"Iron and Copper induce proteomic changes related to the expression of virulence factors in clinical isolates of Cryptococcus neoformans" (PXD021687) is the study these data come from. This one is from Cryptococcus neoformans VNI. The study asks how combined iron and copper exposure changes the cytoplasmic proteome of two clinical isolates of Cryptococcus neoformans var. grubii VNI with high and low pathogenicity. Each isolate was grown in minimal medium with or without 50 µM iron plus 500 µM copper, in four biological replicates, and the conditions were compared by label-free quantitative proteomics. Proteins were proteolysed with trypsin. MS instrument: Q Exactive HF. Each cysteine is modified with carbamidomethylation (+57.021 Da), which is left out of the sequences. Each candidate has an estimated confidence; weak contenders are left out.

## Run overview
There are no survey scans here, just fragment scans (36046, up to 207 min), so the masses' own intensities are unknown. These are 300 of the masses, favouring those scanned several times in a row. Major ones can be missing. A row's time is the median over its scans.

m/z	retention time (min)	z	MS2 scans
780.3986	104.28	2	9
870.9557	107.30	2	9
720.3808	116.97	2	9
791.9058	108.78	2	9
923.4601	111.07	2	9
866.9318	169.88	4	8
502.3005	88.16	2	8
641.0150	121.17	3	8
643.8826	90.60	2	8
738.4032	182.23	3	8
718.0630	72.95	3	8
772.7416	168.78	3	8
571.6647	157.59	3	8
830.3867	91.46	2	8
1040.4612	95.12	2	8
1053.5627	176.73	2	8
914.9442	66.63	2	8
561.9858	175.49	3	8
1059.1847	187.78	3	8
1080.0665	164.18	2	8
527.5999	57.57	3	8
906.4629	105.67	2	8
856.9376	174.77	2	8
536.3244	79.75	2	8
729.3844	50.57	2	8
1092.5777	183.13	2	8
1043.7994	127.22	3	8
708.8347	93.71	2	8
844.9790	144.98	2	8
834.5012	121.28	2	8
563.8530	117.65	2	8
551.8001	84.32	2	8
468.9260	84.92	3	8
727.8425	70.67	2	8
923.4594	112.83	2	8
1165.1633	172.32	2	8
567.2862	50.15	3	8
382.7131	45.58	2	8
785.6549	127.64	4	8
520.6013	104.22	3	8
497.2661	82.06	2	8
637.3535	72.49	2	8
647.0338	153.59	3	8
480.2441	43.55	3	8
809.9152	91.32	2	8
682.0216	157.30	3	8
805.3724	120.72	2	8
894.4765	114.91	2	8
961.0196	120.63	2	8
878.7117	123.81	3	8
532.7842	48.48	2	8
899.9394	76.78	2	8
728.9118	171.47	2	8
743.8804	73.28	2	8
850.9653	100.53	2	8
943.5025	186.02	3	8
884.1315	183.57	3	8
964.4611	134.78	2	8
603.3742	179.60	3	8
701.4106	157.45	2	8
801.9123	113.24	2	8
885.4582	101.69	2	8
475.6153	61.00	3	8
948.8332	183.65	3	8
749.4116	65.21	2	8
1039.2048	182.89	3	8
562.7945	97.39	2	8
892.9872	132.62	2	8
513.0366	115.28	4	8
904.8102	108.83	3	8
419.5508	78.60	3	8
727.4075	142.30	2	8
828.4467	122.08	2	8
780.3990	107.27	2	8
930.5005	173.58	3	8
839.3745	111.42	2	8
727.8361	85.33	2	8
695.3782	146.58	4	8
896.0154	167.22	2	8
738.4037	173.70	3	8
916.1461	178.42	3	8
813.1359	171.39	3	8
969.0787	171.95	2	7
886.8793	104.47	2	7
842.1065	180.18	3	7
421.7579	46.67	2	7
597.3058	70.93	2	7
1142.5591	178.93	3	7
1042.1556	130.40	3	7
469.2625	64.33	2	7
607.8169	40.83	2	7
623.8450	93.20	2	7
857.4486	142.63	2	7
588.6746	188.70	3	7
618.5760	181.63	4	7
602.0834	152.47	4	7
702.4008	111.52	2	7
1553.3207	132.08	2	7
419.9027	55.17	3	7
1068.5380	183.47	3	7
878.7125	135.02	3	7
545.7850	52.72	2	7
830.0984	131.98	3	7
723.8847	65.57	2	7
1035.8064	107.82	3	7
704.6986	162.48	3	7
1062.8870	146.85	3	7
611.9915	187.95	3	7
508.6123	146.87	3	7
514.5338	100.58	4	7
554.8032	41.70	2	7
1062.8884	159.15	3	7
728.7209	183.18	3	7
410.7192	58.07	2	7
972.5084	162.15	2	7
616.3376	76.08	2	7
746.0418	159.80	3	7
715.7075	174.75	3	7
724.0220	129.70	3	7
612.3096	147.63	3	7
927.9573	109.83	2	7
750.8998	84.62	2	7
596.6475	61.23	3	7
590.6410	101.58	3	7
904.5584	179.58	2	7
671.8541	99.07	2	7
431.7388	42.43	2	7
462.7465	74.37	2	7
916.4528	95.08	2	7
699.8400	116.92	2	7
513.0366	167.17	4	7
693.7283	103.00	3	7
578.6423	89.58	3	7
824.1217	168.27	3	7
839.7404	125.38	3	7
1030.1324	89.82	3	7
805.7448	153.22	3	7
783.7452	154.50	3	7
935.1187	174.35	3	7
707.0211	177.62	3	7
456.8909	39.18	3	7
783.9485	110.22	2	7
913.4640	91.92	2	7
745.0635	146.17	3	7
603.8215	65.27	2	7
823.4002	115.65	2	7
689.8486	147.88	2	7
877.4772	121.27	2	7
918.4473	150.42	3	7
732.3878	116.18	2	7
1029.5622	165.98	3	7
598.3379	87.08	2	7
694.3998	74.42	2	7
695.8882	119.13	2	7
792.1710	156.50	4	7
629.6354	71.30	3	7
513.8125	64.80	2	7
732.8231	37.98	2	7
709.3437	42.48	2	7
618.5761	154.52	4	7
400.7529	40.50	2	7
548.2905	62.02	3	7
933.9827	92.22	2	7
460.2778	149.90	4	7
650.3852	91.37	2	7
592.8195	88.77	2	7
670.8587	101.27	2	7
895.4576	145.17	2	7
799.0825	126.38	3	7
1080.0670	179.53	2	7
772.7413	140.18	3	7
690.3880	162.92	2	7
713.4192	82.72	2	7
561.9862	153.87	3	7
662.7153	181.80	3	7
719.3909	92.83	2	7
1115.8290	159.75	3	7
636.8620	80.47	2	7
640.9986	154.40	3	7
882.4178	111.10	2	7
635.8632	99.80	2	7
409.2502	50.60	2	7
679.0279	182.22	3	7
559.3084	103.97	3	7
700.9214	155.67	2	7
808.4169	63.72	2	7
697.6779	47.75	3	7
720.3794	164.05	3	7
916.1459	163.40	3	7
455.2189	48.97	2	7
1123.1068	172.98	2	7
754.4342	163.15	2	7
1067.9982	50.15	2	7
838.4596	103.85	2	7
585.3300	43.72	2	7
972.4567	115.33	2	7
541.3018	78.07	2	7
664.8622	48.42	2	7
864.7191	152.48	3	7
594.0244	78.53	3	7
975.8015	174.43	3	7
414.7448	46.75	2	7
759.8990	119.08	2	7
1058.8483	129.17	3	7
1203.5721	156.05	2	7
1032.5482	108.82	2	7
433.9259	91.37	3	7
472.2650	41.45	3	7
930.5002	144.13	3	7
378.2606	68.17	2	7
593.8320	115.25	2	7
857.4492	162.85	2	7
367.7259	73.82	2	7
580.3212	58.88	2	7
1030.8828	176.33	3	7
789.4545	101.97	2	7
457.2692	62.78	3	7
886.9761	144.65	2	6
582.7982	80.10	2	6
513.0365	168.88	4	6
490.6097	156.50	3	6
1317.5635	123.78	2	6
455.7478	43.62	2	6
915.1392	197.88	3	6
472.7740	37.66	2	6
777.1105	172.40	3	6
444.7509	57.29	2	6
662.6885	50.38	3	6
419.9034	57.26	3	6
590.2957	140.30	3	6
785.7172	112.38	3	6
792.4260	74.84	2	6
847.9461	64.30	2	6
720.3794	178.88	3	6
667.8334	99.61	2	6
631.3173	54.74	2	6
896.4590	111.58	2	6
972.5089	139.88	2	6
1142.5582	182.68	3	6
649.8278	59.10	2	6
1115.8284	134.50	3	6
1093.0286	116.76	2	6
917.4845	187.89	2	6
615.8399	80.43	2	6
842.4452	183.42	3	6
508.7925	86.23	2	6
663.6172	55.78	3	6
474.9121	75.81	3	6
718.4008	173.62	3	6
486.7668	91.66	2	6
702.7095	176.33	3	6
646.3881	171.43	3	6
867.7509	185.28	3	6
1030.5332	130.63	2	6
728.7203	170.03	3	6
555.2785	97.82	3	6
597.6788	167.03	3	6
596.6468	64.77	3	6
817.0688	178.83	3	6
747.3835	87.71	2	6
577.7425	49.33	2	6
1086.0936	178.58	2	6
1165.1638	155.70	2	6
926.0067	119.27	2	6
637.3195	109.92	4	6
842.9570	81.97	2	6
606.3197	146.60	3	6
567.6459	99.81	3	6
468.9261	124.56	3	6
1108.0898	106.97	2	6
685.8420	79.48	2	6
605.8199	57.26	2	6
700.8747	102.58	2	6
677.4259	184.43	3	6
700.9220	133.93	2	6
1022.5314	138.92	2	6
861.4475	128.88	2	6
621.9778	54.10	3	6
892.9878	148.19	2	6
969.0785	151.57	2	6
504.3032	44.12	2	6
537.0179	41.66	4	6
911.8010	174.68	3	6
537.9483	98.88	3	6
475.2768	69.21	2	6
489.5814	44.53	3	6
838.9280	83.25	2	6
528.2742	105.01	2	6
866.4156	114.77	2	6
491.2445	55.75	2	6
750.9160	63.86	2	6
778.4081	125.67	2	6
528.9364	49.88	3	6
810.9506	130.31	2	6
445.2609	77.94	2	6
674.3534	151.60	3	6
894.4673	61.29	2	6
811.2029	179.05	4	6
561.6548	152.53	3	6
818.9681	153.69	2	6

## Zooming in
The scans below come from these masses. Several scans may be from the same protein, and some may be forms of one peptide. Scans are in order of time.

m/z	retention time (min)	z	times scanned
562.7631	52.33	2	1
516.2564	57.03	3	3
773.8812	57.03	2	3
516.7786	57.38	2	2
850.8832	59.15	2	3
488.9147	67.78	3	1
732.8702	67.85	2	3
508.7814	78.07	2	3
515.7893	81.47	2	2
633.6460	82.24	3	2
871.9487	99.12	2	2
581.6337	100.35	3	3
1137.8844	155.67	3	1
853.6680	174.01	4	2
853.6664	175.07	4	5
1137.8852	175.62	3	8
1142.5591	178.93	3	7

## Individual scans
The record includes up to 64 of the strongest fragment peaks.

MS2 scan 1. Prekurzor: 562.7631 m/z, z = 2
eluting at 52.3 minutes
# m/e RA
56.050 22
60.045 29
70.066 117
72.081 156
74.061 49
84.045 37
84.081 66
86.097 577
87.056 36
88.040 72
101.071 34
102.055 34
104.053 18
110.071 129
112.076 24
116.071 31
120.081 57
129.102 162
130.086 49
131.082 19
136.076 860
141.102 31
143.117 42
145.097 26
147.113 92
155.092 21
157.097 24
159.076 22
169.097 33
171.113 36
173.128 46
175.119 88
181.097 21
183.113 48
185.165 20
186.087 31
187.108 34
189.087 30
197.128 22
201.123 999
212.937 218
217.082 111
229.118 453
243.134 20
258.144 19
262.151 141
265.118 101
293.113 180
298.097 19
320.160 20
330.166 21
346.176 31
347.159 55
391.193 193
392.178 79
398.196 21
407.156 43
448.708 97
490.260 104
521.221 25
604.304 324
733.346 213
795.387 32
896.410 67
Ion assignments:
mz,ion
175.119,y1+ +R
262.151,y2+ +S
391.193,y3+ +E
490.260,y4+ +V
604.304,y5+ +N
733.346,y6+ +E
896.410,y7+ +Y
448.708,y7++
229.118,b2+ +DL
392.178,b3+ +Y
521.221,b4+ +E
88.040,a1+
201.123,a2+
189.087,internal ES-CO
217.082,internal ES
265.118,internal YE-CO
293.113,internal YE
407.156,internal YEN
60.045,immonium S
72.081,immonium V
84.045,immonium E-H2O
86.097,immonium L/I
87.056,immonium N
102.055,immonium E
136.076,immonium Y
Peptide call: DLYENVESR [near certain]
Protein: NAD-specific glutamate dehydrogenase (CNAG_00879, J9VU39)

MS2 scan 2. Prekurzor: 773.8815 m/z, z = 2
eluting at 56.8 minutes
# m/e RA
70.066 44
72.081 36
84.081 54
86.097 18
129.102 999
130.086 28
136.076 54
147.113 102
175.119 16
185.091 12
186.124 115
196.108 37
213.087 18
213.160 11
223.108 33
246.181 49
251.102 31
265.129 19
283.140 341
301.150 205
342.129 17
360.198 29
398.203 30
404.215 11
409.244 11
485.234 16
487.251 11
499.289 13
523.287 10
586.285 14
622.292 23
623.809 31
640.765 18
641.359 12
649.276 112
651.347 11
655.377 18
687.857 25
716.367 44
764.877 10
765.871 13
Ion assignments:
mz,ion
147.113,y1+ +K
246.181,y2+ +V
409.244,y3+ +Y
523.287,y4+ +N
651.347,y5+ +Q
623.809,y10++
687.857,y11++ +K
716.367,y12++ +G
301.150,b3+ +DGK
398.203,b4+ +P
485.234,b5+ +S
586.285,b6+ +T
129.102,y1-H2O+
130.086,y1-NH3+
283.140,b3-H2O+
764.877,parent-H2O++
70.066,immonium P
72.081,immonium V
84.081,immonium K-NH3
136.076,immonium Y
Peptide call: DGKPSTFYQNYVK [near certain]
Protein: NAD-specific glutamate dehydrogenase (CNAG_00879, J9VU39)

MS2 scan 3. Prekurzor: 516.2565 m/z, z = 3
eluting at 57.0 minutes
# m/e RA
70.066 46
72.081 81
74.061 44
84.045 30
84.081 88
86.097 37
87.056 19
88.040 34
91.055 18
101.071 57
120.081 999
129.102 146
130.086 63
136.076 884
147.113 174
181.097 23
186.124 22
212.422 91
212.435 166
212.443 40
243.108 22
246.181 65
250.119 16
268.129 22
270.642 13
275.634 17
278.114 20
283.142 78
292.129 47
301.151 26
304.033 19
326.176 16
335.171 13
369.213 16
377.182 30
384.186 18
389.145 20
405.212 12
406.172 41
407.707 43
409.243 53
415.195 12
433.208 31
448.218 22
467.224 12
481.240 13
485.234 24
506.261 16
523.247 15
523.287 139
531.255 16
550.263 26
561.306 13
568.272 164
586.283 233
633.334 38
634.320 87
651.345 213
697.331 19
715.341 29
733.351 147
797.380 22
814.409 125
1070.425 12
Same neutral mass as scan 2, in a different charge state and at about the same time. Recurring here: that scan's b3+, b5+, b6+, y1+, y2+, y3+, y4+ and y5+.
Ion assignments:
mz,ion
147.113,y1+ +K
74.061,y1++
246.181,y2+ +V
409.243,y3+ +Y
523.287,y4+ +N
651.345,y5+ +Q
326.176,y5++
814.409,y6+ +Y
407.707,y6++
481.240,y7++ +F
301.151,b3+ +DGK
485.234,b5+ +PS
586.283,b6+ +T
733.351,b7+ +F
129.102,y1-H2O+
130.086,y1-NH3+
506.261,y4-NH3+
634.320,y5-NH3+
797.380,y6-NH3+
523.247,y8-NH3++
283.142,b3-H2O+
467.224,b5-H2O+
568.272,b6-H2O+
715.341,b7-H2O+
88.040,a1+
186.124,internal GK
243.108,internal QN
250.119,internal NY-CO
278.114,internal NY
292.129,internal YQ
377.182,internal NYV
406.172,internal YQN
433.208,internal PSTF
70.066,immonium P
72.081,immonium V
84.045,immonium Q-NH3
84.081,immonium K-NH3
87.056,immonium N
101.071,immonium Q
120.081,immonium F
136.076,immonium Y
Peptide call: DGKPSTFYQNYVK [near certain]
Protein: NAD-specific glutamate dehydrogenase (CNAG_00879, J9VU39)

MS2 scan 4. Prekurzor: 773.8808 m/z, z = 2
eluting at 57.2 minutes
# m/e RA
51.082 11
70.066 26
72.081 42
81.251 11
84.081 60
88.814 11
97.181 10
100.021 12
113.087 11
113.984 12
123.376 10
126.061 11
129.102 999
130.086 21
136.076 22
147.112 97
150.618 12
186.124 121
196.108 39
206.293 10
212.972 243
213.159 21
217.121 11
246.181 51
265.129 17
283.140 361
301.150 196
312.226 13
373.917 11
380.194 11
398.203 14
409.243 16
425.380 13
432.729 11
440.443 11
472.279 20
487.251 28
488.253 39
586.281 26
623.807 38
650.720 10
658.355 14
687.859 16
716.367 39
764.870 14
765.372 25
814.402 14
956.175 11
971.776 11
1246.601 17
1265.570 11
The same neutral mass as scan 3, at another charge and at about the same time. Recurring here: scan 3's b3+, b6+, y1+, y2+, y3+ and y6+.
Ion assignments:
mz,ion
147.112,y1+ +K
246.181,y2+ +V
409.243,y3+ +Y
814.402,y6+ +YQN
1246.601,y10+
623.807,y10++
687.859,y11++ +K
716.367,y12++ +G
301.150,b3+ +DGK
398.203,b4+ +P
586.281,b6+ +ST
129.102,y1-H2O+
130.086,y1-NH3+
283.140,b3-H2O+
380.194,b4-H2O+
764.870,parent-H2O++
765.372,parent-NH3++
70.066,immonium P
72.081,immonium V
84.081,immonium K-NH3
136.076,immonium Y
Peptide call: DGKPSTFYQNYVK [near certain]
Protein: NAD-specific glutamate dehydrogenase (CNAG_00879, J9VU39)

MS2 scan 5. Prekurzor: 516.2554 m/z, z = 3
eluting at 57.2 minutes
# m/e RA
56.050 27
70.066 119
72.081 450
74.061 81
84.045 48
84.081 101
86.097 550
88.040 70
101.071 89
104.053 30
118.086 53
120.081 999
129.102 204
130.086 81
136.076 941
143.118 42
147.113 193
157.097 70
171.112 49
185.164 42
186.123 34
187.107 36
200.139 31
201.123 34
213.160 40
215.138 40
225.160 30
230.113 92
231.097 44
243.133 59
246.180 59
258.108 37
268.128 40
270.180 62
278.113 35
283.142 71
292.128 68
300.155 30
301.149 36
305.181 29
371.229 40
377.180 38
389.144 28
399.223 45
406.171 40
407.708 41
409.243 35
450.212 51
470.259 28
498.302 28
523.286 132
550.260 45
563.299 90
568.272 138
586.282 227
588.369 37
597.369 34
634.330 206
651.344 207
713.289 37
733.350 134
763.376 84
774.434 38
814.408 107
The same neutral mass as scan 4, in a different charge state and at about the same time. Recurring here: scan 4's b3+, b6+, y1+, y2+, y3+ and y6+.
Ion assignments:
mz,ion
147.113,y1+ +K
74.061,y1++
246.180,y2+ +V
409.243,y3+ +Y
523.286,y4+ +N
651.344,y5+ +Q
814.408,y6+ +Y
407.708,y6++
301.149,b3+ +DGK
586.282,b6+ +PST
733.350,b7+ +F
129.102,y1-H2O+
130.086,y1-NH3+
283.142,b3-H2O+
568.272,b6-H2O+
88.040,a1+
186.123,internal GK
278.113,internal NY
292.128,internal YQ
377.180,internal NYV
406.171,internal YQN
70.066,immonium P
72.081,immonium V
84.045,immonium Q-NH3
84.081,immonium K-NH3
101.071,immonium Q
120.081,immonium F
136.076,immonium Y
Peptide call: DGKPSTFYQNYVK [near certain]
Protein: NAD-specific glutamate dehydrogenase (CNAG_00879, J9VU39)
Further peaks fit a co-eluting peptide: VGLEALM[Oxidation]QR/2 at m/z 516.78, with b2+ 157.097, b3+ 270.180, b4+ 399.223, y3+ 450.212, b5+ 470.259, y4+ 563.299, y5+ 634.330, y6+ 763.376

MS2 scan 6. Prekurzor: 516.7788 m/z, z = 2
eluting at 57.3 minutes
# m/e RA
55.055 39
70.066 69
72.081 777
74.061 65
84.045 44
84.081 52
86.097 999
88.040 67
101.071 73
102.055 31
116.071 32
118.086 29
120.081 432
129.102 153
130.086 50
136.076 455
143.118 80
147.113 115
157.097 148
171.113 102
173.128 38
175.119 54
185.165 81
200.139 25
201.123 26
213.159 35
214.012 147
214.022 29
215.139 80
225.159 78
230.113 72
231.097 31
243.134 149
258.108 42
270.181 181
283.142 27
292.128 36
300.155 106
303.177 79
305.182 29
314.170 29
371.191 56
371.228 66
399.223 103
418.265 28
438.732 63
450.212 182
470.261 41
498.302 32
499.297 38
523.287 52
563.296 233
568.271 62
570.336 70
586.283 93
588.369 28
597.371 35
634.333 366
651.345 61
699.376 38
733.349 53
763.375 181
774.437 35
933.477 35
Ion assignments:
mz,ion
175.119,y1+ +R
303.177,y2+ +Q
450.212,y3+ +M[Oxidation]
563.296,y4+ +L
634.333,y5+ +A
763.375,y6+ +E
438.732,y7++ +L
933.477,y8+ +G
157.097,b2+ +VG
270.181,b3+ +L
399.223,b4+ +E
470.261,b5+ +A
499.297,y4-CH4SO+
570.336,y5-CH4SO+
699.376,y6-CH4SO+
129.102,a2+
371.228,a4+
143.118,internal GL-CO
171.113,internal GL
215.139,internal LE-CO
243.134,internal LE
300.155,internal GLE
314.170,internal LEA
371.191,internal GLEA
72.081,immonium V
84.045,immonium E-H2O
86.097,immonium L/I
101.071,immonium Q
102.055,immonium E
Peptide call: VGLEALM[Oxidation]QR [near certain]
Protein: NAD-specific glutamate dehydrogenase (CNAG_00879, J9VU39)
Further peaks fit a co-eluting peptide: DGKPSTFYQNYVK/3 at m/z 516.26, with y1+ 147.113, y4+ 523.287, b6+ 586.283, y5+ 651.345, b7+ 733.349

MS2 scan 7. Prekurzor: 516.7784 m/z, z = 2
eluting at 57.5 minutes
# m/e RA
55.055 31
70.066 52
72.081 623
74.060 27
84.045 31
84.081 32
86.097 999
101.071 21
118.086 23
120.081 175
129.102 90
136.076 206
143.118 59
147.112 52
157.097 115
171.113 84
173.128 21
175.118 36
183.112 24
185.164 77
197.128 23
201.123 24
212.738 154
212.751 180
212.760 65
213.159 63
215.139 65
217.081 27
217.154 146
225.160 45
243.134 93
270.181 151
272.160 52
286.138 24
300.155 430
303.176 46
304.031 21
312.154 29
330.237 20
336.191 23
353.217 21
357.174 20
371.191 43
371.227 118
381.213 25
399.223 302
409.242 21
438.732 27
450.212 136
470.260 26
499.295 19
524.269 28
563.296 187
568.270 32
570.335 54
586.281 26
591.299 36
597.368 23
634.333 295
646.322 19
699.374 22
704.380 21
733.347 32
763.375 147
The same precursor as scan 6 and at about the same time. Recurring here: scan 6's b5+, y1+, y2+, y3+, y4+, y5+, y6+ and y7++.
Ion assignments:
mz,ion
175.118,y1+ +R
303.176,y2+ +Q
450.212,y3+ +M[Oxidation]
563.296,y4+ +L
634.333,y5+ +A
763.375,y6+ +E
438.732,y7++ +L
157.097,b2+ +VG
270.181,b3+ +L
399.223,b4+ +E
470.260,b5+ +A
499.295,y4-CH4SO+
570.335,y5-CH4SO+
699.374,y6-CH4SO+
381.213,b4-H2O+
129.102,a2+
371.227,a4+
143.118,internal GL-CO
171.113,internal GL
215.139,internal LE-CO
243.134,internal LE
300.155,internal GLE
371.191,internal GLEA
72.081,immonium V
84.045,immonium E-H2O
86.097,immonium L/I
101.071,immonium Q
Peptide call: VGLEALM[Oxidation]QR [near certain]
Protein: NAD-specific glutamate dehydrogenase (CNAG_00879, J9VU39)

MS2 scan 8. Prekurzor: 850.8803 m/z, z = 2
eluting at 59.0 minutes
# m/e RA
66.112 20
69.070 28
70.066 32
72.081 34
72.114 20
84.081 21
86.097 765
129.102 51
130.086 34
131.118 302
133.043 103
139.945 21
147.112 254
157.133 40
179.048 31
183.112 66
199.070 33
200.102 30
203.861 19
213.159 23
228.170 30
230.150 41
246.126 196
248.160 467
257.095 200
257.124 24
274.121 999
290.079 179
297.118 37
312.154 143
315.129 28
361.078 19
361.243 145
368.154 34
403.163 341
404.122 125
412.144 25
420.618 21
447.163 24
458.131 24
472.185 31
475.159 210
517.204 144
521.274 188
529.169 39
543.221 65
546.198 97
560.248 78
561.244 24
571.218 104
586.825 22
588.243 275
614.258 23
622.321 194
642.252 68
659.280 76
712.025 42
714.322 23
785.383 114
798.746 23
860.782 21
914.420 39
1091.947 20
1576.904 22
Ion assignments:
mz,ion
147.112,y1+ +K
248.160,y2+ +T
361.243,y3+ +I
521.274,y4+ +C
622.321,y5+ +T
785.383,y6+ +Y
914.420,y7+ +E
714.322,y12++
274.121,b2+ +IC
403.163,b3+ +E
517.204,b4+ +N
588.243,b5+ +A
659.280,b6+ +A
129.102,y1-H2O+
130.086,y1-NH3+
230.150,y2-H2O+
571.218,b5-NH3+
642.252,b6-NH3+
246.126,a2+
560.248,a5+
200.102,internal AQ
257.124,internal NAA
290.079,internal CE
297.118,internal ENA-H2O
315.129,internal ENA
404.122,internal CEN
475.159,internal CENA
84.081,immonium K-NH3
86.097,immonium L/I
133.043,immonium C(cam)
Peptide call: ICENAAQEYTCITK [very likely]
Protein: NAD-specific glutamate dehydrogenase (CNAG_00879, J9VU39)

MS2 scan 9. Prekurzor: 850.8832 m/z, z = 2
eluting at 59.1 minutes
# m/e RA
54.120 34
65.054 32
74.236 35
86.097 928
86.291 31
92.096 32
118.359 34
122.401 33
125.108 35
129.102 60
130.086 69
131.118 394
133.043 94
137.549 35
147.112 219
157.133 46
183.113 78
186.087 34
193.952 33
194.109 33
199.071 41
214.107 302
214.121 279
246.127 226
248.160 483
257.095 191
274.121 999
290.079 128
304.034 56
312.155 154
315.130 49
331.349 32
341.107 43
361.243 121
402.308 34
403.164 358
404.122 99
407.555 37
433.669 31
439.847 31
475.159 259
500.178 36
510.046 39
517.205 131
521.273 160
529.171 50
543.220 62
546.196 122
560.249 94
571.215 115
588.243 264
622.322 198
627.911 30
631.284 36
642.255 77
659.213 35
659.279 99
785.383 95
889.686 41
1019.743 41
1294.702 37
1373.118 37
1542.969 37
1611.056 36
Same precursor as scan 8 and at about the same time. Recurring here: that scan's b5+, b6+, y1+, y2+, y3+, y4+, y5+ and y6+.
Ion assignments:
mz,ion
147.112,y1+ +K
248.160,y2+ +T
361.243,y3+ +I
521.273,y4+ +C
622.322,y5+ +T
785.383,y6+ +Y
274.121,b2+ +IC
403.164,b3+ +E
517.205,b4+ +N
588.243,b5+ +A
659.279,b6+ +A
129.102,y1-H2O+
130.086,y1-NH3+
500.178,b4-NH3+
571.215,b5-NH3+
642.255,b6-NH3+
246.127,a2+
560.249,a5+
631.284,a6+
186.087,internal NA
290.079,internal CE
315.130,internal ENA
404.122,internal CEN
475.159,internal CENA
86.097,immonium L/I
133.043,immonium C(cam)
Peptide call: ICENAAQEYTCITK [near certain]
Protein: NAD-specific glutamate dehydrogenase (CNAG_00879, J9VU39)

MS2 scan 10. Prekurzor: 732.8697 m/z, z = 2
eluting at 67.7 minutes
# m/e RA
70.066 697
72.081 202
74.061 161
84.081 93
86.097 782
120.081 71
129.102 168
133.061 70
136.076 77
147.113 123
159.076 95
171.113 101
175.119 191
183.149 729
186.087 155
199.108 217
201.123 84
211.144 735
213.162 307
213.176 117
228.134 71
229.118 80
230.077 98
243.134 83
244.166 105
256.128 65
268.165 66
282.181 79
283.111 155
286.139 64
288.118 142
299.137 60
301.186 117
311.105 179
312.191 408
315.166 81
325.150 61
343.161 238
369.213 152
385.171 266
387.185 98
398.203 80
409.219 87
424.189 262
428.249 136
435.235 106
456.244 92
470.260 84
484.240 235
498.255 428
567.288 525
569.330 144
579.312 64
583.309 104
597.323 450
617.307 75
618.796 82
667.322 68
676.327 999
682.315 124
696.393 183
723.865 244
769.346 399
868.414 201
Ion assignments:
mz,ion
175.119,y1+ +R
409.219,y3+ +SF
567.288,y5+ +GT
682.315,y6+ +D
769.346,y7+ +S
868.414,y8+ +V
484.240,y9++ +V
676.327,y13++
211.144,b2+ +LP
312.191,b3+ +T
369.213,b4+ +G
498.255,b5+ +E
597.323,b6+ +V
696.393,b7+ +V
618.796,y12-H2O++
667.322,y13-H2O++
579.312,b6-H2O+
183.149,a2+
470.260,a5+
569.330,a6+
723.865,parent-H2O++
159.076,internal TG
171.113,internal PT-CO
199.108,internal PT
201.123,internal EV-CO
229.118,internal EV
256.128,internal PTG
286.139,internal GEV
288.118,internal TGE
385.171,internal PTGE
387.185,internal TGEV
583.309,internal PTGEVV
70.066,immonium P
72.081,immonium V
74.061,immonium T
86.097,immonium L/I
120.081,immonium F
Peptide call: LPTGEVVSDGTSFR [near certain]
Protein: NAD-specific glutamate dehydrogenase (CNAG_00879, J9VU39)

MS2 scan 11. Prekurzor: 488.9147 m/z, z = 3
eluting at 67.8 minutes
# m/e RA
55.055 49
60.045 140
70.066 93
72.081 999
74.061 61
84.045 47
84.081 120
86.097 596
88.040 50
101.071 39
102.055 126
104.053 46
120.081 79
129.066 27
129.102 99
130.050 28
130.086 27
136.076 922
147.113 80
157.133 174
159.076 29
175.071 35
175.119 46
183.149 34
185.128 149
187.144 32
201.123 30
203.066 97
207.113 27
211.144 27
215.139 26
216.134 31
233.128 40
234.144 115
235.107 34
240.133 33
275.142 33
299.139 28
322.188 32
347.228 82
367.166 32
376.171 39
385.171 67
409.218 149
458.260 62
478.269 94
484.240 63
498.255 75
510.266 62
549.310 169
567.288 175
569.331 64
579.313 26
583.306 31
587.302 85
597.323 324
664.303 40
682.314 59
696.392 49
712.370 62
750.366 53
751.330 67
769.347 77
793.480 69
Same neutral mass as scan 10, at another charge and at about the same time. Shared peaks include scan 10's b6+, b7+, y1+, y3+, y5+, y6+, y7+ and y9++.
Ion assignments:
mz,ion
175.119,y1+ +R
322.188,y2+ +F
409.218,y3+ +S
510.266,y4+ +T
567.288,y5+ +G
682.314,y6+ +D
769.347,y7+ +S
484.240,y9++ +VV
211.144,b2+ +LP
498.255,b5+ +TGE
597.323,b6+ +V
696.392,b7+ +V
275.142,y5-H2O++
664.303,y6-H2O+
751.330,y7-H2O+
376.171,y7-H2O++
579.313,b6-H2O+
183.149,a2+
569.331,a6+
159.076,internal TG
175.071,internal SD-CO
203.066,internal SD
207.113,internal SF-CO
235.107,internal SF
385.171,internal PTGE
583.306,internal PTGEVV
60.045,immonium S
70.066,immonium P
72.081,immonium V
74.061,immonium T
84.045,immonium E-H2O
86.097,immonium L/I
88.040,immonium D
102.055,immonium E
120.081,immonium F
Peptide call: LPTGEVVSDGTSFR [near certain]
Protein: NAD-specific glutamate dehydrogenase (CNAG_00879, J9VU39)

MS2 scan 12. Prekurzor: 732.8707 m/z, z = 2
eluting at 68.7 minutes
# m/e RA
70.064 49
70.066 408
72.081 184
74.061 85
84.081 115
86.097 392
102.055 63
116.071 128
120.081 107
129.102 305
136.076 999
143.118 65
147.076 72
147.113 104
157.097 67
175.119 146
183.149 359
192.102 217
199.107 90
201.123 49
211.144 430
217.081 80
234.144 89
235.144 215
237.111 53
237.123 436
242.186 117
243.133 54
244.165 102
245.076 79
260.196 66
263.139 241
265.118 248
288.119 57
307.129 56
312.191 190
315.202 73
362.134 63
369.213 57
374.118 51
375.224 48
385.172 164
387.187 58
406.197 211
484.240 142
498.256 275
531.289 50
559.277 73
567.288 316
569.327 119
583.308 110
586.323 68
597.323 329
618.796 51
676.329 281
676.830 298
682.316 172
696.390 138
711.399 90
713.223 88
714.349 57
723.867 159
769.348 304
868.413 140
Same precursor as scan 10. Recurring here: scan 10's b7+, y1+, y5+, y6+, y7+, y8+, y9++ and y13++.
Ion assignments:
mz,ion
175.119,y1+ +R
567.288,y5+
682.316,y6+ +D
769.348,y7+ +S
868.413,y8+ +V
484.240,y9++ +V
676.329,y13++
211.144,b2+ +LP
312.191,b3+ +T
369.213,b4+ +G
498.256,b5+ +E
597.323,b6+ +V
696.390,b7+ +V
618.796,y12-H2O++
183.149,a2+
569.327,a6+
723.867,parent-H2O++
199.107,internal PT
288.119,internal TGE
385.172,internal PTGE
387.187,internal TGEV
583.308,internal PTGEVV
70.066,immonium P
72.081,immonium V
74.061,immonium T
86.097,immonium L/I
102.055,immonium E
120.081,immonium F
676.830,y13++ isotope
Peptide call: LPTGEVVSDGTSFR [near certain]
Protein: NAD-specific glutamate dehydrogenase (CNAG_00879, J9VU39)

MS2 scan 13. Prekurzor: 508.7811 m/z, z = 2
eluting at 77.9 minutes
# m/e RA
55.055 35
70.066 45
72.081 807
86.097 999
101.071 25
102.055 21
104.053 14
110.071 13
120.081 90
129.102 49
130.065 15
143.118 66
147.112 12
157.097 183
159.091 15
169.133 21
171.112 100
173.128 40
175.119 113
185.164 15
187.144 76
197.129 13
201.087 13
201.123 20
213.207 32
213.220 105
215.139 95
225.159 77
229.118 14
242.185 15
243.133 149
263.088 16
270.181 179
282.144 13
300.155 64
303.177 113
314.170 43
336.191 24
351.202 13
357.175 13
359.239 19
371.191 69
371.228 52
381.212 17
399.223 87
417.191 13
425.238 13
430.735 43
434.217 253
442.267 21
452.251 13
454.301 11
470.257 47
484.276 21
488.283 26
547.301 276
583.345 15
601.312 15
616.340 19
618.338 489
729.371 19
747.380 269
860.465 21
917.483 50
Relative to scan 7, this peptide measures about 15.99 Da lighter. Recurring here: that scan's b2+, b3+, b4+, b5+, y1+ and y2+. Moved by the same mass, divided by the ion's charge: that scan's y3+ to 434.217, y4+ to 547.301, y5+ to 618.338, y6+ to 747.380, y7++ to 430.735.
Ion assignments:
mz,ion
175.119,y1+ +R
303.177,y2+ +Q
434.217,y3+ +M
547.301,y4+ +L
618.338,y5+ +A
747.380,y6+ +E
860.465,y7+ +L
430.735,y7++
917.483,y8+ +G
157.097,b2+ +VG
270.181,b3+ +L
399.223,b4+ +E
470.257,b5+ +A
583.345,b6+ +L
417.191,y3-NH3+
601.312,y5-NH3+
729.371,y6-H2O+
381.212,b4-H2O+
452.251,b5-H2O+
129.102,a2+
242.185,a3+
371.228,a4+
442.267,a5+
143.118,internal GL-CO
171.112,internal GL
201.087,internal EA
215.139,internal LE-CO
243.133,internal LE
282.144,internal GLE-H2O
300.155,internal GLE
314.170,internal LEA
371.191,internal GLEA
72.081,immonium V
86.097,immonium L/I
101.071,immonium Q
102.055,immonium E
104.053,immonium M
Peptide call: VGLEALMQR [near certain]
Protein: NAD-specific glutamate dehydrogenase (CNAG_00879, J9VU39)

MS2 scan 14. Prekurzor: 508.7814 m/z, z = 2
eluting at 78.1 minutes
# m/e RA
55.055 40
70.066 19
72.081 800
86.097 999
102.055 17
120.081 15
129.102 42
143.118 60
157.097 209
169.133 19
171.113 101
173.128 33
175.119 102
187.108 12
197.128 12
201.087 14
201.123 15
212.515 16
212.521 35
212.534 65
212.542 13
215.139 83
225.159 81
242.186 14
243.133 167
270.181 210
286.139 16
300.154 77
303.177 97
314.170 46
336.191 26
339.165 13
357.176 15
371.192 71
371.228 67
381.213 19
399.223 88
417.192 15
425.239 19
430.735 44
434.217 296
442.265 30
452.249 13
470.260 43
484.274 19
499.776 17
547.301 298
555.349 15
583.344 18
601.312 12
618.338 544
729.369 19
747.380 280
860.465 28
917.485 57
The same precursor as scan 13 and at about the same time. Shared peaks include that scan's y2+, y3+, y4+, y5+, y6+, y7+, y7++ and y8+.
Ion assignments:
mz,ion
175.119,y1+ +R
303.177,y2+ +Q
434.217,y3+ +M
547.301,y4+ +L
618.338,y5+ +A
747.380,y6+ +E
860.465,y7+ +L
430.735,y7++
917.485,y8+ +G
157.097,b2+ +VG
270.181,b3+ +L
399.223,b4+ +E
470.260,b5+ +A
583.344,b6+ +L
417.192,y3-NH3+
601.312,y5-NH3+
729.369,y6-H2O+
381.213,b4-H2O+
452.249,b5-H2O+
129.102,a2+
242.186,a3+
371.228,a4+
442.265,a5+
555.349,a6+
499.776,parent-H2O++
143.118,internal GL-CO
171.113,internal GL
201.087,internal EA
215.139,internal LE-CO
243.133,internal LE
300.154,internal GLE
314.170,internal LEA
371.192,internal GLEA
72.081,immonium V
86.097,immonium L/I
102.055,immonium E
Peptide call: VGLEALMQR [near certain]
Protein: NAD-specific glutamate dehydrogenase (CNAG_00879, J9VU39)

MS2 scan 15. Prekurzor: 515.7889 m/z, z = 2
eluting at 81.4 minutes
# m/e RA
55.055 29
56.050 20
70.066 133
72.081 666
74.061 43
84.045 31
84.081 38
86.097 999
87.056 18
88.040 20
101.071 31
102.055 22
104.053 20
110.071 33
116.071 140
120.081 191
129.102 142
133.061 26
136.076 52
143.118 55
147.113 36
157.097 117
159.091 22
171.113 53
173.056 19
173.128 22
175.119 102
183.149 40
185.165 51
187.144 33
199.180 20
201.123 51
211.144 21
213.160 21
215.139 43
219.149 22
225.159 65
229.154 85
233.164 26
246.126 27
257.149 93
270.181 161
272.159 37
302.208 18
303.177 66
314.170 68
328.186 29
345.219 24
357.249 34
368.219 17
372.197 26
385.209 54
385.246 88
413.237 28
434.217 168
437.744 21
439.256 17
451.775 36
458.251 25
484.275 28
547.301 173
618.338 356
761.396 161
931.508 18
Against scan 14, the neutral mass is about 14.01 Da heavier. Shared peaks include scan 14's b2+, b3+, y1+, y2+, y3+, y4+ and y5+. Moved by the same mass, divided by the ion's charge: scan 14's b4+ to 413.237, b5+ to 484.275, y6+ to 761.396, y7++ to 437.744, y8+ to 931.508.
Ion assignments:
mz,ion
175.119,y1+ +R
303.177,y2+ +Q
434.217,y3+ +M
547.301,y4+ +L
618.338,y5+ +A
761.396,y6+ +E[Methyl]
437.744,y7++ +L
931.508,y8+ +G
157.097,b2+ +VG
270.181,b3+ +L
413.237,b4+ +E[Methyl]
484.275,b5+ +A
372.197,y6-H2O++
129.102,a2+
385.246,a4+
143.118,internal GL-CO
171.113,internal GL
229.154,internal LE[Methyl]-CO
257.149,internal LE[Methyl]
314.170,internal GLE[Methyl]
328.186,internal LE[Methyl]A
385.209,internal GLE[Methyl]A
72.081,immonium V
84.045,immonium Q-NH3
86.097,immonium L/I
101.071,immonium Q
104.053,immonium M
Peptide call: VGLE[Methyl]ALMQR [very likely]
Protein: NAD-specific glutamate dehydrogenase (CNAG_00879, J9VU39)

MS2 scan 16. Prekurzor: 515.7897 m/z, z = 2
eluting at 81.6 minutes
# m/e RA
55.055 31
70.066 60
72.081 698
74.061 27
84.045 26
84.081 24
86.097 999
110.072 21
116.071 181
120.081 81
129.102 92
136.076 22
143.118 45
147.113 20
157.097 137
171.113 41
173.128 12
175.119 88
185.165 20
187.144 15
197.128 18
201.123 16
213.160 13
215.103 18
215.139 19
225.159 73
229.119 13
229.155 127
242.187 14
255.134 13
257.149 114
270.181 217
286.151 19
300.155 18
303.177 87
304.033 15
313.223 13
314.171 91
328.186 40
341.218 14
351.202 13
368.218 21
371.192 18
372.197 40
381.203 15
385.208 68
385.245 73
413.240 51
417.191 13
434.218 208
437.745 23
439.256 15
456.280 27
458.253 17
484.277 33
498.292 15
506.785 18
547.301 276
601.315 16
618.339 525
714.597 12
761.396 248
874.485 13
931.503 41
Same precursor as scan 15 and at about the same time. Recurring here: that scan's y1+, y2+, y3+, y4+, y5+, y6+, y7++ and y8+.
Ion assignments:
mz,ion
175.119,y1+ +R
303.177,y2+ +Q
434.218,y3+ +M
547.301,y4+ +L
618.339,y5+ +A
761.396,y6+ +E[Methyl]
381.203,y6++
874.485,y7+ +L
437.745,y7++
931.503,y8+ +G
157.097,b2+ +VG
270.181,b3+ +L
413.240,b4+ +E[Methyl]
484.277,b5+ +A
286.151,y2-NH3+
417.191,y3-NH3+
601.315,y5-NH3+
372.197,y6-H2O++
129.102,a2+
242.187,a3+
385.245,a4+
456.280,a5+
506.785,parent-H2O++
143.118,internal GL-CO
171.113,internal GL
215.103,internal E[Methyl]A
229.155,internal LE[Methyl]-CO
257.149,internal LE[Methyl]
314.171,internal GLE[Methyl]
328.186,internal LE[Methyl]A
385.208,internal GLE[Methyl]A
72.081,immonium V
84.045,immonium Q-NH3
86.097,immonium L/I
Peptide call: VGLE[Methyl]ALMQR [very likely]
Protein: NAD-specific glutamate dehydrogenase (CNAG_00879, J9VU39)

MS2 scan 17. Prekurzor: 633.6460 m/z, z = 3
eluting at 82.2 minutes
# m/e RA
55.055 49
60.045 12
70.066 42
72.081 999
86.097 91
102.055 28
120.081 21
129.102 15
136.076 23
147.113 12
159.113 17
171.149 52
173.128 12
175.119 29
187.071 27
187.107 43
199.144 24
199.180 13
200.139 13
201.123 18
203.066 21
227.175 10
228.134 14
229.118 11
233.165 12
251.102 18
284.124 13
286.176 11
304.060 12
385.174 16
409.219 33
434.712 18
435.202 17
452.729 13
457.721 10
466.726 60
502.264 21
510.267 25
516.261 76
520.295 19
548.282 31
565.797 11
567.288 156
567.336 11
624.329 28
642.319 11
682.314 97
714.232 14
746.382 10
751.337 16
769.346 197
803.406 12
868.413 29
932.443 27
Compared with scan 12, the neutral mass is about 434.19 Da heavier. Recurring here: scan 12's y1+, y5+, y6+, y7+ and y8+. Moved by the same mass: scan 12's b3+ to 746.382 (b6+ here), b4+ to 803.406 (b7+ here), b5+ to 932.443 (b8+ here).
Ion assignments:
mz,ion
175.119,y1+ +R
409.219,y3+ +SF
510.267,y4+ +T
567.288,y5+ +G
682.314,y6+ +D
769.346,y7+ +S
385.174,y7++
868.413,y8+ +V
434.712,y8++
435.202,b3+ +DYR
548.282,b4+ +L
746.382,b6+ +PT
803.406,b7+ +G
932.443,b8+ +E
466.726,b8++
516.261,b9++ +V
565.797,b10++ +V
751.337,y7-H2O+
457.721,b8-H2O++
251.102,a2+
159.113,internal VS-CO
171.149,internal VV-CO
187.071,internal GE
187.107,internal VS
199.144,internal VV
201.123,internal EV-CO
203.066,internal SD
229.118,internal EV
286.176,internal VVS
60.045,immonium S
70.066,immonium P
72.081,immonium V
86.097,immonium L/I
102.055,immonium E
120.081,immonium F
136.076,immonium Y
Peptide call: DYRLPTGEVVSDGTSFR [near certain]
Protein: NAD-specific glutamate dehydrogenase (CNAG_00879, J9VU39)

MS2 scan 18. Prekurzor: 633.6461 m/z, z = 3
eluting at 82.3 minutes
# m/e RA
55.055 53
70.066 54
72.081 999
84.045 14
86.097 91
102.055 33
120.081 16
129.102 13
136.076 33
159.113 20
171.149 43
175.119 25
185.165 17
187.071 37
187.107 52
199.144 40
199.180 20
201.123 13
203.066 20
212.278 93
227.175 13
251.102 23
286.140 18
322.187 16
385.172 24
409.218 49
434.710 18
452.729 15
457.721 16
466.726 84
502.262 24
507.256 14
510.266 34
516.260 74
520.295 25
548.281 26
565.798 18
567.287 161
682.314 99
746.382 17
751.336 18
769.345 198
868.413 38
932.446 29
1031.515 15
The same precursor as scan 17 and at about the same time. The peaks in common include scan 17's y3+, y4+, y5+, y6+, y7+, y7++, y8+ and y8++.
Ion assignments:
mz,ion
175.119,y1+ +R
322.187,y2+ +F
409.218,y3+ +S
510.266,y4+ +T
567.287,y5+ +G
682.314,y6+ +D
769.345,y7+ +S
385.172,y7++
868.413,y8+ +V
434.710,y8++
548.281,b4+
746.382,b6+ +PT
932.446,b8+ +GE
466.726,b8++
1031.515,b9+ +V
516.260,b9++
565.798,b10++ +V
751.336,y7-H2O+
457.721,b8-H2O++
507.256,b9-H2O++
251.102,a2+
159.113,internal VS-CO
171.149,internal VV-CO
187.071,internal GE
187.107,internal VS
199.144,internal VV
203.066,internal SD
286.140,internal GEV
70.066,immonium P
72.081,immonium V
84.045,immonium E-H2O
86.097,immonium L/I
102.055,immonium E
120.081,immonium F
136.076,immonium Y
Peptide call: DYRLPTGEVVSDGTSFR [near certain]
Protein: NAD-specific glutamate dehydrogenase (CNAG_00879, J9VU39)

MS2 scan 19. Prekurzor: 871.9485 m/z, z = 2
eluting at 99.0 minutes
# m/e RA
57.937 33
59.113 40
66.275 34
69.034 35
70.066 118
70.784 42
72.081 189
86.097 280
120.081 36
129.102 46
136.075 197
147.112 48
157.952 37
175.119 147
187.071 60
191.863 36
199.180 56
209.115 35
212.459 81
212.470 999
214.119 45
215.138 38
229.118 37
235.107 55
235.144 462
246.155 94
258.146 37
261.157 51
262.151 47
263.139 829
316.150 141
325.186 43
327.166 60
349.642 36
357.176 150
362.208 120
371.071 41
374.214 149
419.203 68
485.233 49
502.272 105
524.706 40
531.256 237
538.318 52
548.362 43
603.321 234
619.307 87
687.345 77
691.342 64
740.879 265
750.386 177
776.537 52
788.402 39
Ion assignments:
mz,ion
175.119,y1+ +R
246.155,y2+ +A
374.214,y3+ +Q
502.272,y4+ +Q
603.321,y5+ +T
750.386,y6+ +F
691.342,y12++
740.879,y13++ +V
263.139,b2+ +YV
362.208,b3+ +V
619.307,b6+ +EGA
235.144,a2+
187.071,internal EG
229.118,internal VE
261.157,internal LF
357.176,internal VEGA
72.081,immonium V
86.097,immonium L/I
120.081,immonium F
136.075,immonium Y
Peptide call: YVVEGANLFFTQQAR [near certain]
Protein: NAD-specific glutamate dehydrogenase (CNAG_00879, J9VU39)

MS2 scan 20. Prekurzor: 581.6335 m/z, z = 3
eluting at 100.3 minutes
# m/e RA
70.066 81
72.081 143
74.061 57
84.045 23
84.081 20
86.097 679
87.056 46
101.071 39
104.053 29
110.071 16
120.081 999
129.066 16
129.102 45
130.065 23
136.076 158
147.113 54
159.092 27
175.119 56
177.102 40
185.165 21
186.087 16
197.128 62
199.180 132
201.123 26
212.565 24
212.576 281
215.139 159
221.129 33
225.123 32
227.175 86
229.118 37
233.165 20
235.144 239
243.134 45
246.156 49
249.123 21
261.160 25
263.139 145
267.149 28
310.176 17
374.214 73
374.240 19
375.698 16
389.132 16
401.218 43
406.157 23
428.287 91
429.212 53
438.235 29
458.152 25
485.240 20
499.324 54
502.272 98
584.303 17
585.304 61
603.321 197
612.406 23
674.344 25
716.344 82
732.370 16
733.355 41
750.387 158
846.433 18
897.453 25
Same neutral mass as scan 19, in a different charge state. Recurring here: scan 19's b2+, y1+, y2+, y3+, y4+, y5+ and y6+.
Ion assignments:
mz,ion
175.119,y1+ +R
246.156,y2+ +A
374.214,y3+ +Q
502.272,y4+ +Q
603.321,y5+ +T
750.387,y6+ +F
375.698,y6++
897.453,y7+ +F
263.139,b2+ +YV
733.355,b7+
846.433,b8+ +L
585.304,y5-H2O+
732.370,y6-H2O+
235.144,a2+
129.066,internal GA
186.087,internal AN
201.123,internal VE-CO
221.129,internal FT-CO
229.118,internal VE
233.165,internal LF-CO
249.123,internal FT
261.160,internal LF
429.212,internal TQQA
72.081,immonium V
74.061,immonium T
84.045,immonium E-H2O
86.097,immonium L/I
87.056,immonium N
101.071,immonium Q
120.081,immonium F
136.076,immonium Y
Peptide call: YVVEGANLFFTQQAR [near certain]
Protein: NAD-specific glutamate dehydrogenase (CNAG_00879, J9VU39)

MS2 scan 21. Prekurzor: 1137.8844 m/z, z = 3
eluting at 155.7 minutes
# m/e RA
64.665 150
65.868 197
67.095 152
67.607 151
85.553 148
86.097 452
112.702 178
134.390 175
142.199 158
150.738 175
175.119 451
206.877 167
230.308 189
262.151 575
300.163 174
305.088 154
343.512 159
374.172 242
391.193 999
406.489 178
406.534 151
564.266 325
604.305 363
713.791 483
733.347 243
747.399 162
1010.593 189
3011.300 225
Compared with scan 1, this peptide measures about 2287.12 Da heavier. The peaks in common include scan 1's y1+, y2+, y3+, y5+ and y6+.
Ion assignments:
mz,ion
175.119,y1+ +R
262.151,y2+ +S
391.193,y3+ +E
604.305,y5+ +NV
733.347,y6+ +E
86.097,immonium L/I
Peptide call: TTISDQLSSTLNQLQAELEQSDLYENVESR [toss-up]
Protein: NAD-specific glutamate dehydrogenase (CNAG_00879, J9VU39), if the peptide is right

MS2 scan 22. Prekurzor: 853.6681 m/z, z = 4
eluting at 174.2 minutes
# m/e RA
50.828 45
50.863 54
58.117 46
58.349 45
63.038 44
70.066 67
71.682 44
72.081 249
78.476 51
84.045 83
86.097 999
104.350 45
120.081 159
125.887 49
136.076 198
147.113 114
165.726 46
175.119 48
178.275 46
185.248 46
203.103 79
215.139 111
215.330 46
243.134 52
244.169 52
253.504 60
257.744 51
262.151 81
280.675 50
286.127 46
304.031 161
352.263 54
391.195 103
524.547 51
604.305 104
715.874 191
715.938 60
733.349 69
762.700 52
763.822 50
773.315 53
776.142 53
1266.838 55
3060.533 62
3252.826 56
Relative to scan 1, the neutral mass is about 2287.13 Da heavier. Recurring here: that scan's y1+, y2+, y3+, y5+ and y6+.
Ion assignments:
mz,ion
175.119,y1+ +R
262.151,y2+ +S
391.195,y3+ +E
604.305,y5+ +NV
733.349,y6+ +E
203.103,b2+ +TT
215.139,internal TI
243.134,internal EL
72.081,immonium V
84.045,immonium E-H2O
86.097,immonium L/I
136.076,immonium Y
Peptide call: TTISDQLSSTLNQLQAELEQSDLYENVESR [toss-up]
Protein: NAD-specific glutamate dehydrogenase (CNAG_00879, J9VU39), if the peptide is right

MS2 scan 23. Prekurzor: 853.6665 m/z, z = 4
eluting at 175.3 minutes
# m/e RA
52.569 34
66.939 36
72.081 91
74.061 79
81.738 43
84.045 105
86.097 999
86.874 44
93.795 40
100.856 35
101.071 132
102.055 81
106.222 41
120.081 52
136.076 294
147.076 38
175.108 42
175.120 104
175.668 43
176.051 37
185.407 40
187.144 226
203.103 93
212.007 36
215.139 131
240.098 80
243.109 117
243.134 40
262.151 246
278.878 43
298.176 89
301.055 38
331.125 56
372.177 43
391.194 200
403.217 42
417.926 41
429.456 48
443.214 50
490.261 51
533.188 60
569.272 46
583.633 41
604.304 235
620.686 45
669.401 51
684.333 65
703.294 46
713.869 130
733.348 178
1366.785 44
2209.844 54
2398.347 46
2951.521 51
Compared with scan 1, the neutral mass is about 2287.13 Da heavier. The peaks in common include that scan's y1+, y2+, y3+, y4+, y5+ and y6+.
Ion assignments:
mz,ion
175.120,y1+ +R
262.151,y2+ +S
391.194,y3+ +E
490.261,y4+ +V
604.304,y5+ +N
733.348,y6+ +E
203.103,b2+ +TT
403.217,b4+ +IS
298.176,b3-H2O+
74.061,a1+
175.108,a2+
187.144,internal TI-CO
215.139,internal TI
243.109,internal NQ
243.134,internal EL
331.125,internal SDQ
372.177,internal ELE
443.214,internal AELE
72.081,immonium V
84.045,immonium E-H2O
86.097,immonium L/I
101.071,immonium Q
102.055,immonium E
136.076,immonium Y
Peptide call: TTISDQLSSTLNQLQAELEQSDLYENVESR [very likely]
Protein: NAD-specific glutamate dehydrogenase (CNAG_00879, J9VU39)

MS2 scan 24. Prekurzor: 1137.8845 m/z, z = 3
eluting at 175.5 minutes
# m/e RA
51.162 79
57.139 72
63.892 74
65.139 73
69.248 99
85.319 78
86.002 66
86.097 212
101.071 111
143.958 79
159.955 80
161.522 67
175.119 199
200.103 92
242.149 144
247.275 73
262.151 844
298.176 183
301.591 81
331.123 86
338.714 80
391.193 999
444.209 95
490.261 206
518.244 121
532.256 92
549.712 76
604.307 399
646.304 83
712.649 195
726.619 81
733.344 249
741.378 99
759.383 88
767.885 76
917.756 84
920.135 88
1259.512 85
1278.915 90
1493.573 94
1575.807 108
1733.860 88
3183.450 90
Same neutral mass as scan 23, in a different charge state and at about the same time. Shared peaks include that scan's y1+, y2+, y3+, y4+, y5+ and y6+.
Ion assignments:
mz,ion
175.119,y1+ +R
262.151,y2+ +S
391.193,y3+ +E
490.261,y4+ +V
604.307,y5+ +N
733.344,y6+ +E
518.244,b5+
646.304,b6+ +Q
759.383,b7+ +L
298.176,b3-H2O+
741.378,b7-H2O+
200.103,internal QA
242.149,internal QL
331.123,internal SDQ
444.209,internal ISDQ
86.097,immonium L/I
101.071,immonium Q
Peptide call: TTISDQLSSTLNQLQAELEQSDLYENVESR [very likely]
Protein: NAD-specific glutamate dehydrogenase (CNAG_00879, J9VU39)

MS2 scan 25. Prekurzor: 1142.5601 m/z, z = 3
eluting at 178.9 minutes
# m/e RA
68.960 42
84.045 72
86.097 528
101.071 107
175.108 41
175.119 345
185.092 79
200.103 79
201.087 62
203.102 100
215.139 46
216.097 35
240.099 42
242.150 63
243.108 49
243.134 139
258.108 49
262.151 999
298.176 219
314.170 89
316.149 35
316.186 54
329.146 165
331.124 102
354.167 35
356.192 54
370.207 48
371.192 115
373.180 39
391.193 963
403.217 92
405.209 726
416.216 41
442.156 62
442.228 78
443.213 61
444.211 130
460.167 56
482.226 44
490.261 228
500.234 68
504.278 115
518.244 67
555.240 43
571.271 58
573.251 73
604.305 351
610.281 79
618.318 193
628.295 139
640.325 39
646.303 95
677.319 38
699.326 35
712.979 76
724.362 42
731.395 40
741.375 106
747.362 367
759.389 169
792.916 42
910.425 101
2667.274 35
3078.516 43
Ion assignments:
mz,ion
175.119,y1+ +R
262.151,y2+ +S
391.193,y3+ +E
490.261,y4+ +V
604.305,y5+ +N
747.362,y6+ +E[Methyl]
910.425,y7+ +Y
677.319,y11++
2667.274,y23+
203.102,b2+ +TT
316.186,b3+ +I
403.217,b4+ +S
518.244,b5+ +D
646.303,b6+ +Q
759.389,b7+ +L
373.180,y3-H2O+
185.092,b2-H2O+
298.176,b3-H2O+
500.234,b5-H2O+
628.295,b6-H2O+
741.375,b7-H2O+
175.108,a2+
731.395,a7+
200.103,internal QA
201.087,internal AE
215.139,internal TI
216.097,internal QS
240.099,internal EQ-H2O
242.150,internal QL
243.108,internal NQ
243.134,internal EL
258.108,internal EQ
314.170,internal AEL
316.149,internal ISD
329.146,internal QAE
331.124,internal SDQ
356.192,internal LNQ
370.207,internal QLQ
371.192,internal LEQ
416.216,internal QLSS
442.228,internal LQAE
443.213,internal AELE
444.211,internal ISDQ
460.167,internal EQSD
84.045,immonium E-H2O
86.097,immonium L/I
101.071,immonium Q
Peptide call: TTISDQLSSTLNQLQAELEQSDLYE[Methyl]NVESR [long shot]
Protein: NAD-specific glutamate dehydrogenase (CNAG_00879, J9VU39), if the peptide is right

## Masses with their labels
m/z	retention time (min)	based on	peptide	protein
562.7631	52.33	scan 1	DLYENVESR	NAD-specific glutamate dehydrogenase (J9VU39)
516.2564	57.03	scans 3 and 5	DGKPSTFYQNYVK	NAD-specific glutamate dehydrogenase (J9VU39)
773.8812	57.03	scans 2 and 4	DGKPSTFYQNYVK	NAD-specific glutamate dehydrogenase (J9VU39)
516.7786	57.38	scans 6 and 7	VGLEALM[Oxidation]QR	NAD-specific glutamate dehydrogenase (J9VU39)
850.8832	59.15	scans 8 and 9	ICENAAQEYTCITK	NAD-specific glutamate dehydrogenase (J9VU39)
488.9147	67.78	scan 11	LPTGEVVSDGTSFR	NAD-specific glutamate dehydrogenase (J9VU39)
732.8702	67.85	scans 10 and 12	LPTGEVVSDGTSFR	NAD-specific glutamate dehydrogenase (J9VU39)
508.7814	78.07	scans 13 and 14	VGLEALMQR	NAD-specific glutamate dehydrogenase (J9VU39)
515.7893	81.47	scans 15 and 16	VGLE[Methyl]ALMQR	NAD-specific glutamate dehydrogenase (J9VU39)
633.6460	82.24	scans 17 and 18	DYRLPTGEVVSDGTSFR	NAD-specific glutamate dehydrogenase (J9VU39)
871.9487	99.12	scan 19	YVVEGANLFFTQQAR	NAD-specific glutamate dehydrogenase (J9VU39)
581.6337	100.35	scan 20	YVVEGANLFFTQQAR	NAD-specific glutamate dehydrogenase (J9VU39)
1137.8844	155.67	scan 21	TTISDQLSSTLNQLQAELEQSDLYENVESR (uncertain)	NAD-specific glutamate dehydrogenase (J9VU39), if the peptide is right
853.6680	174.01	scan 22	TTISDQLSSTLNQLQAELEQSDLYENVESR (uncertain)	NAD-specific glutamate dehydrogenase (J9VU39), if the peptide is right
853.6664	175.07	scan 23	TTISDQLSSTLNQLQAELEQSDLYENVESR	NAD-specific glutamate dehydrogenase (J9VU39)
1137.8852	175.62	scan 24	TTISDQLSSTLNQLQAELEQSDLYENVESR	NAD-specific glutamate dehydrogenase (J9VU39)
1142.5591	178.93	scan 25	TTISDQLSSTLNQLQAELEQSDLYE[Methyl]NVESR (only a guess)	NAD-specific glutamate dehydrogenase (J9VU39), if the peptide is right

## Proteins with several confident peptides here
- Scans 1, 2, 3, 4, 5, 6, 7, 8, 9, 10, 11, 12, 13, 14, 15, 16, 17, 18, 19, 20, 23 and 24: 8 peptides of NAD-specific glutamate dehydrogenase (CNAG_00879, J9VU39). These scans cover residues 802-818, 859-873, 920-932, 938-951, 963-992 and 1008-1016 of its 1056 residues. Scans 21, 22 and 25 may belong here too.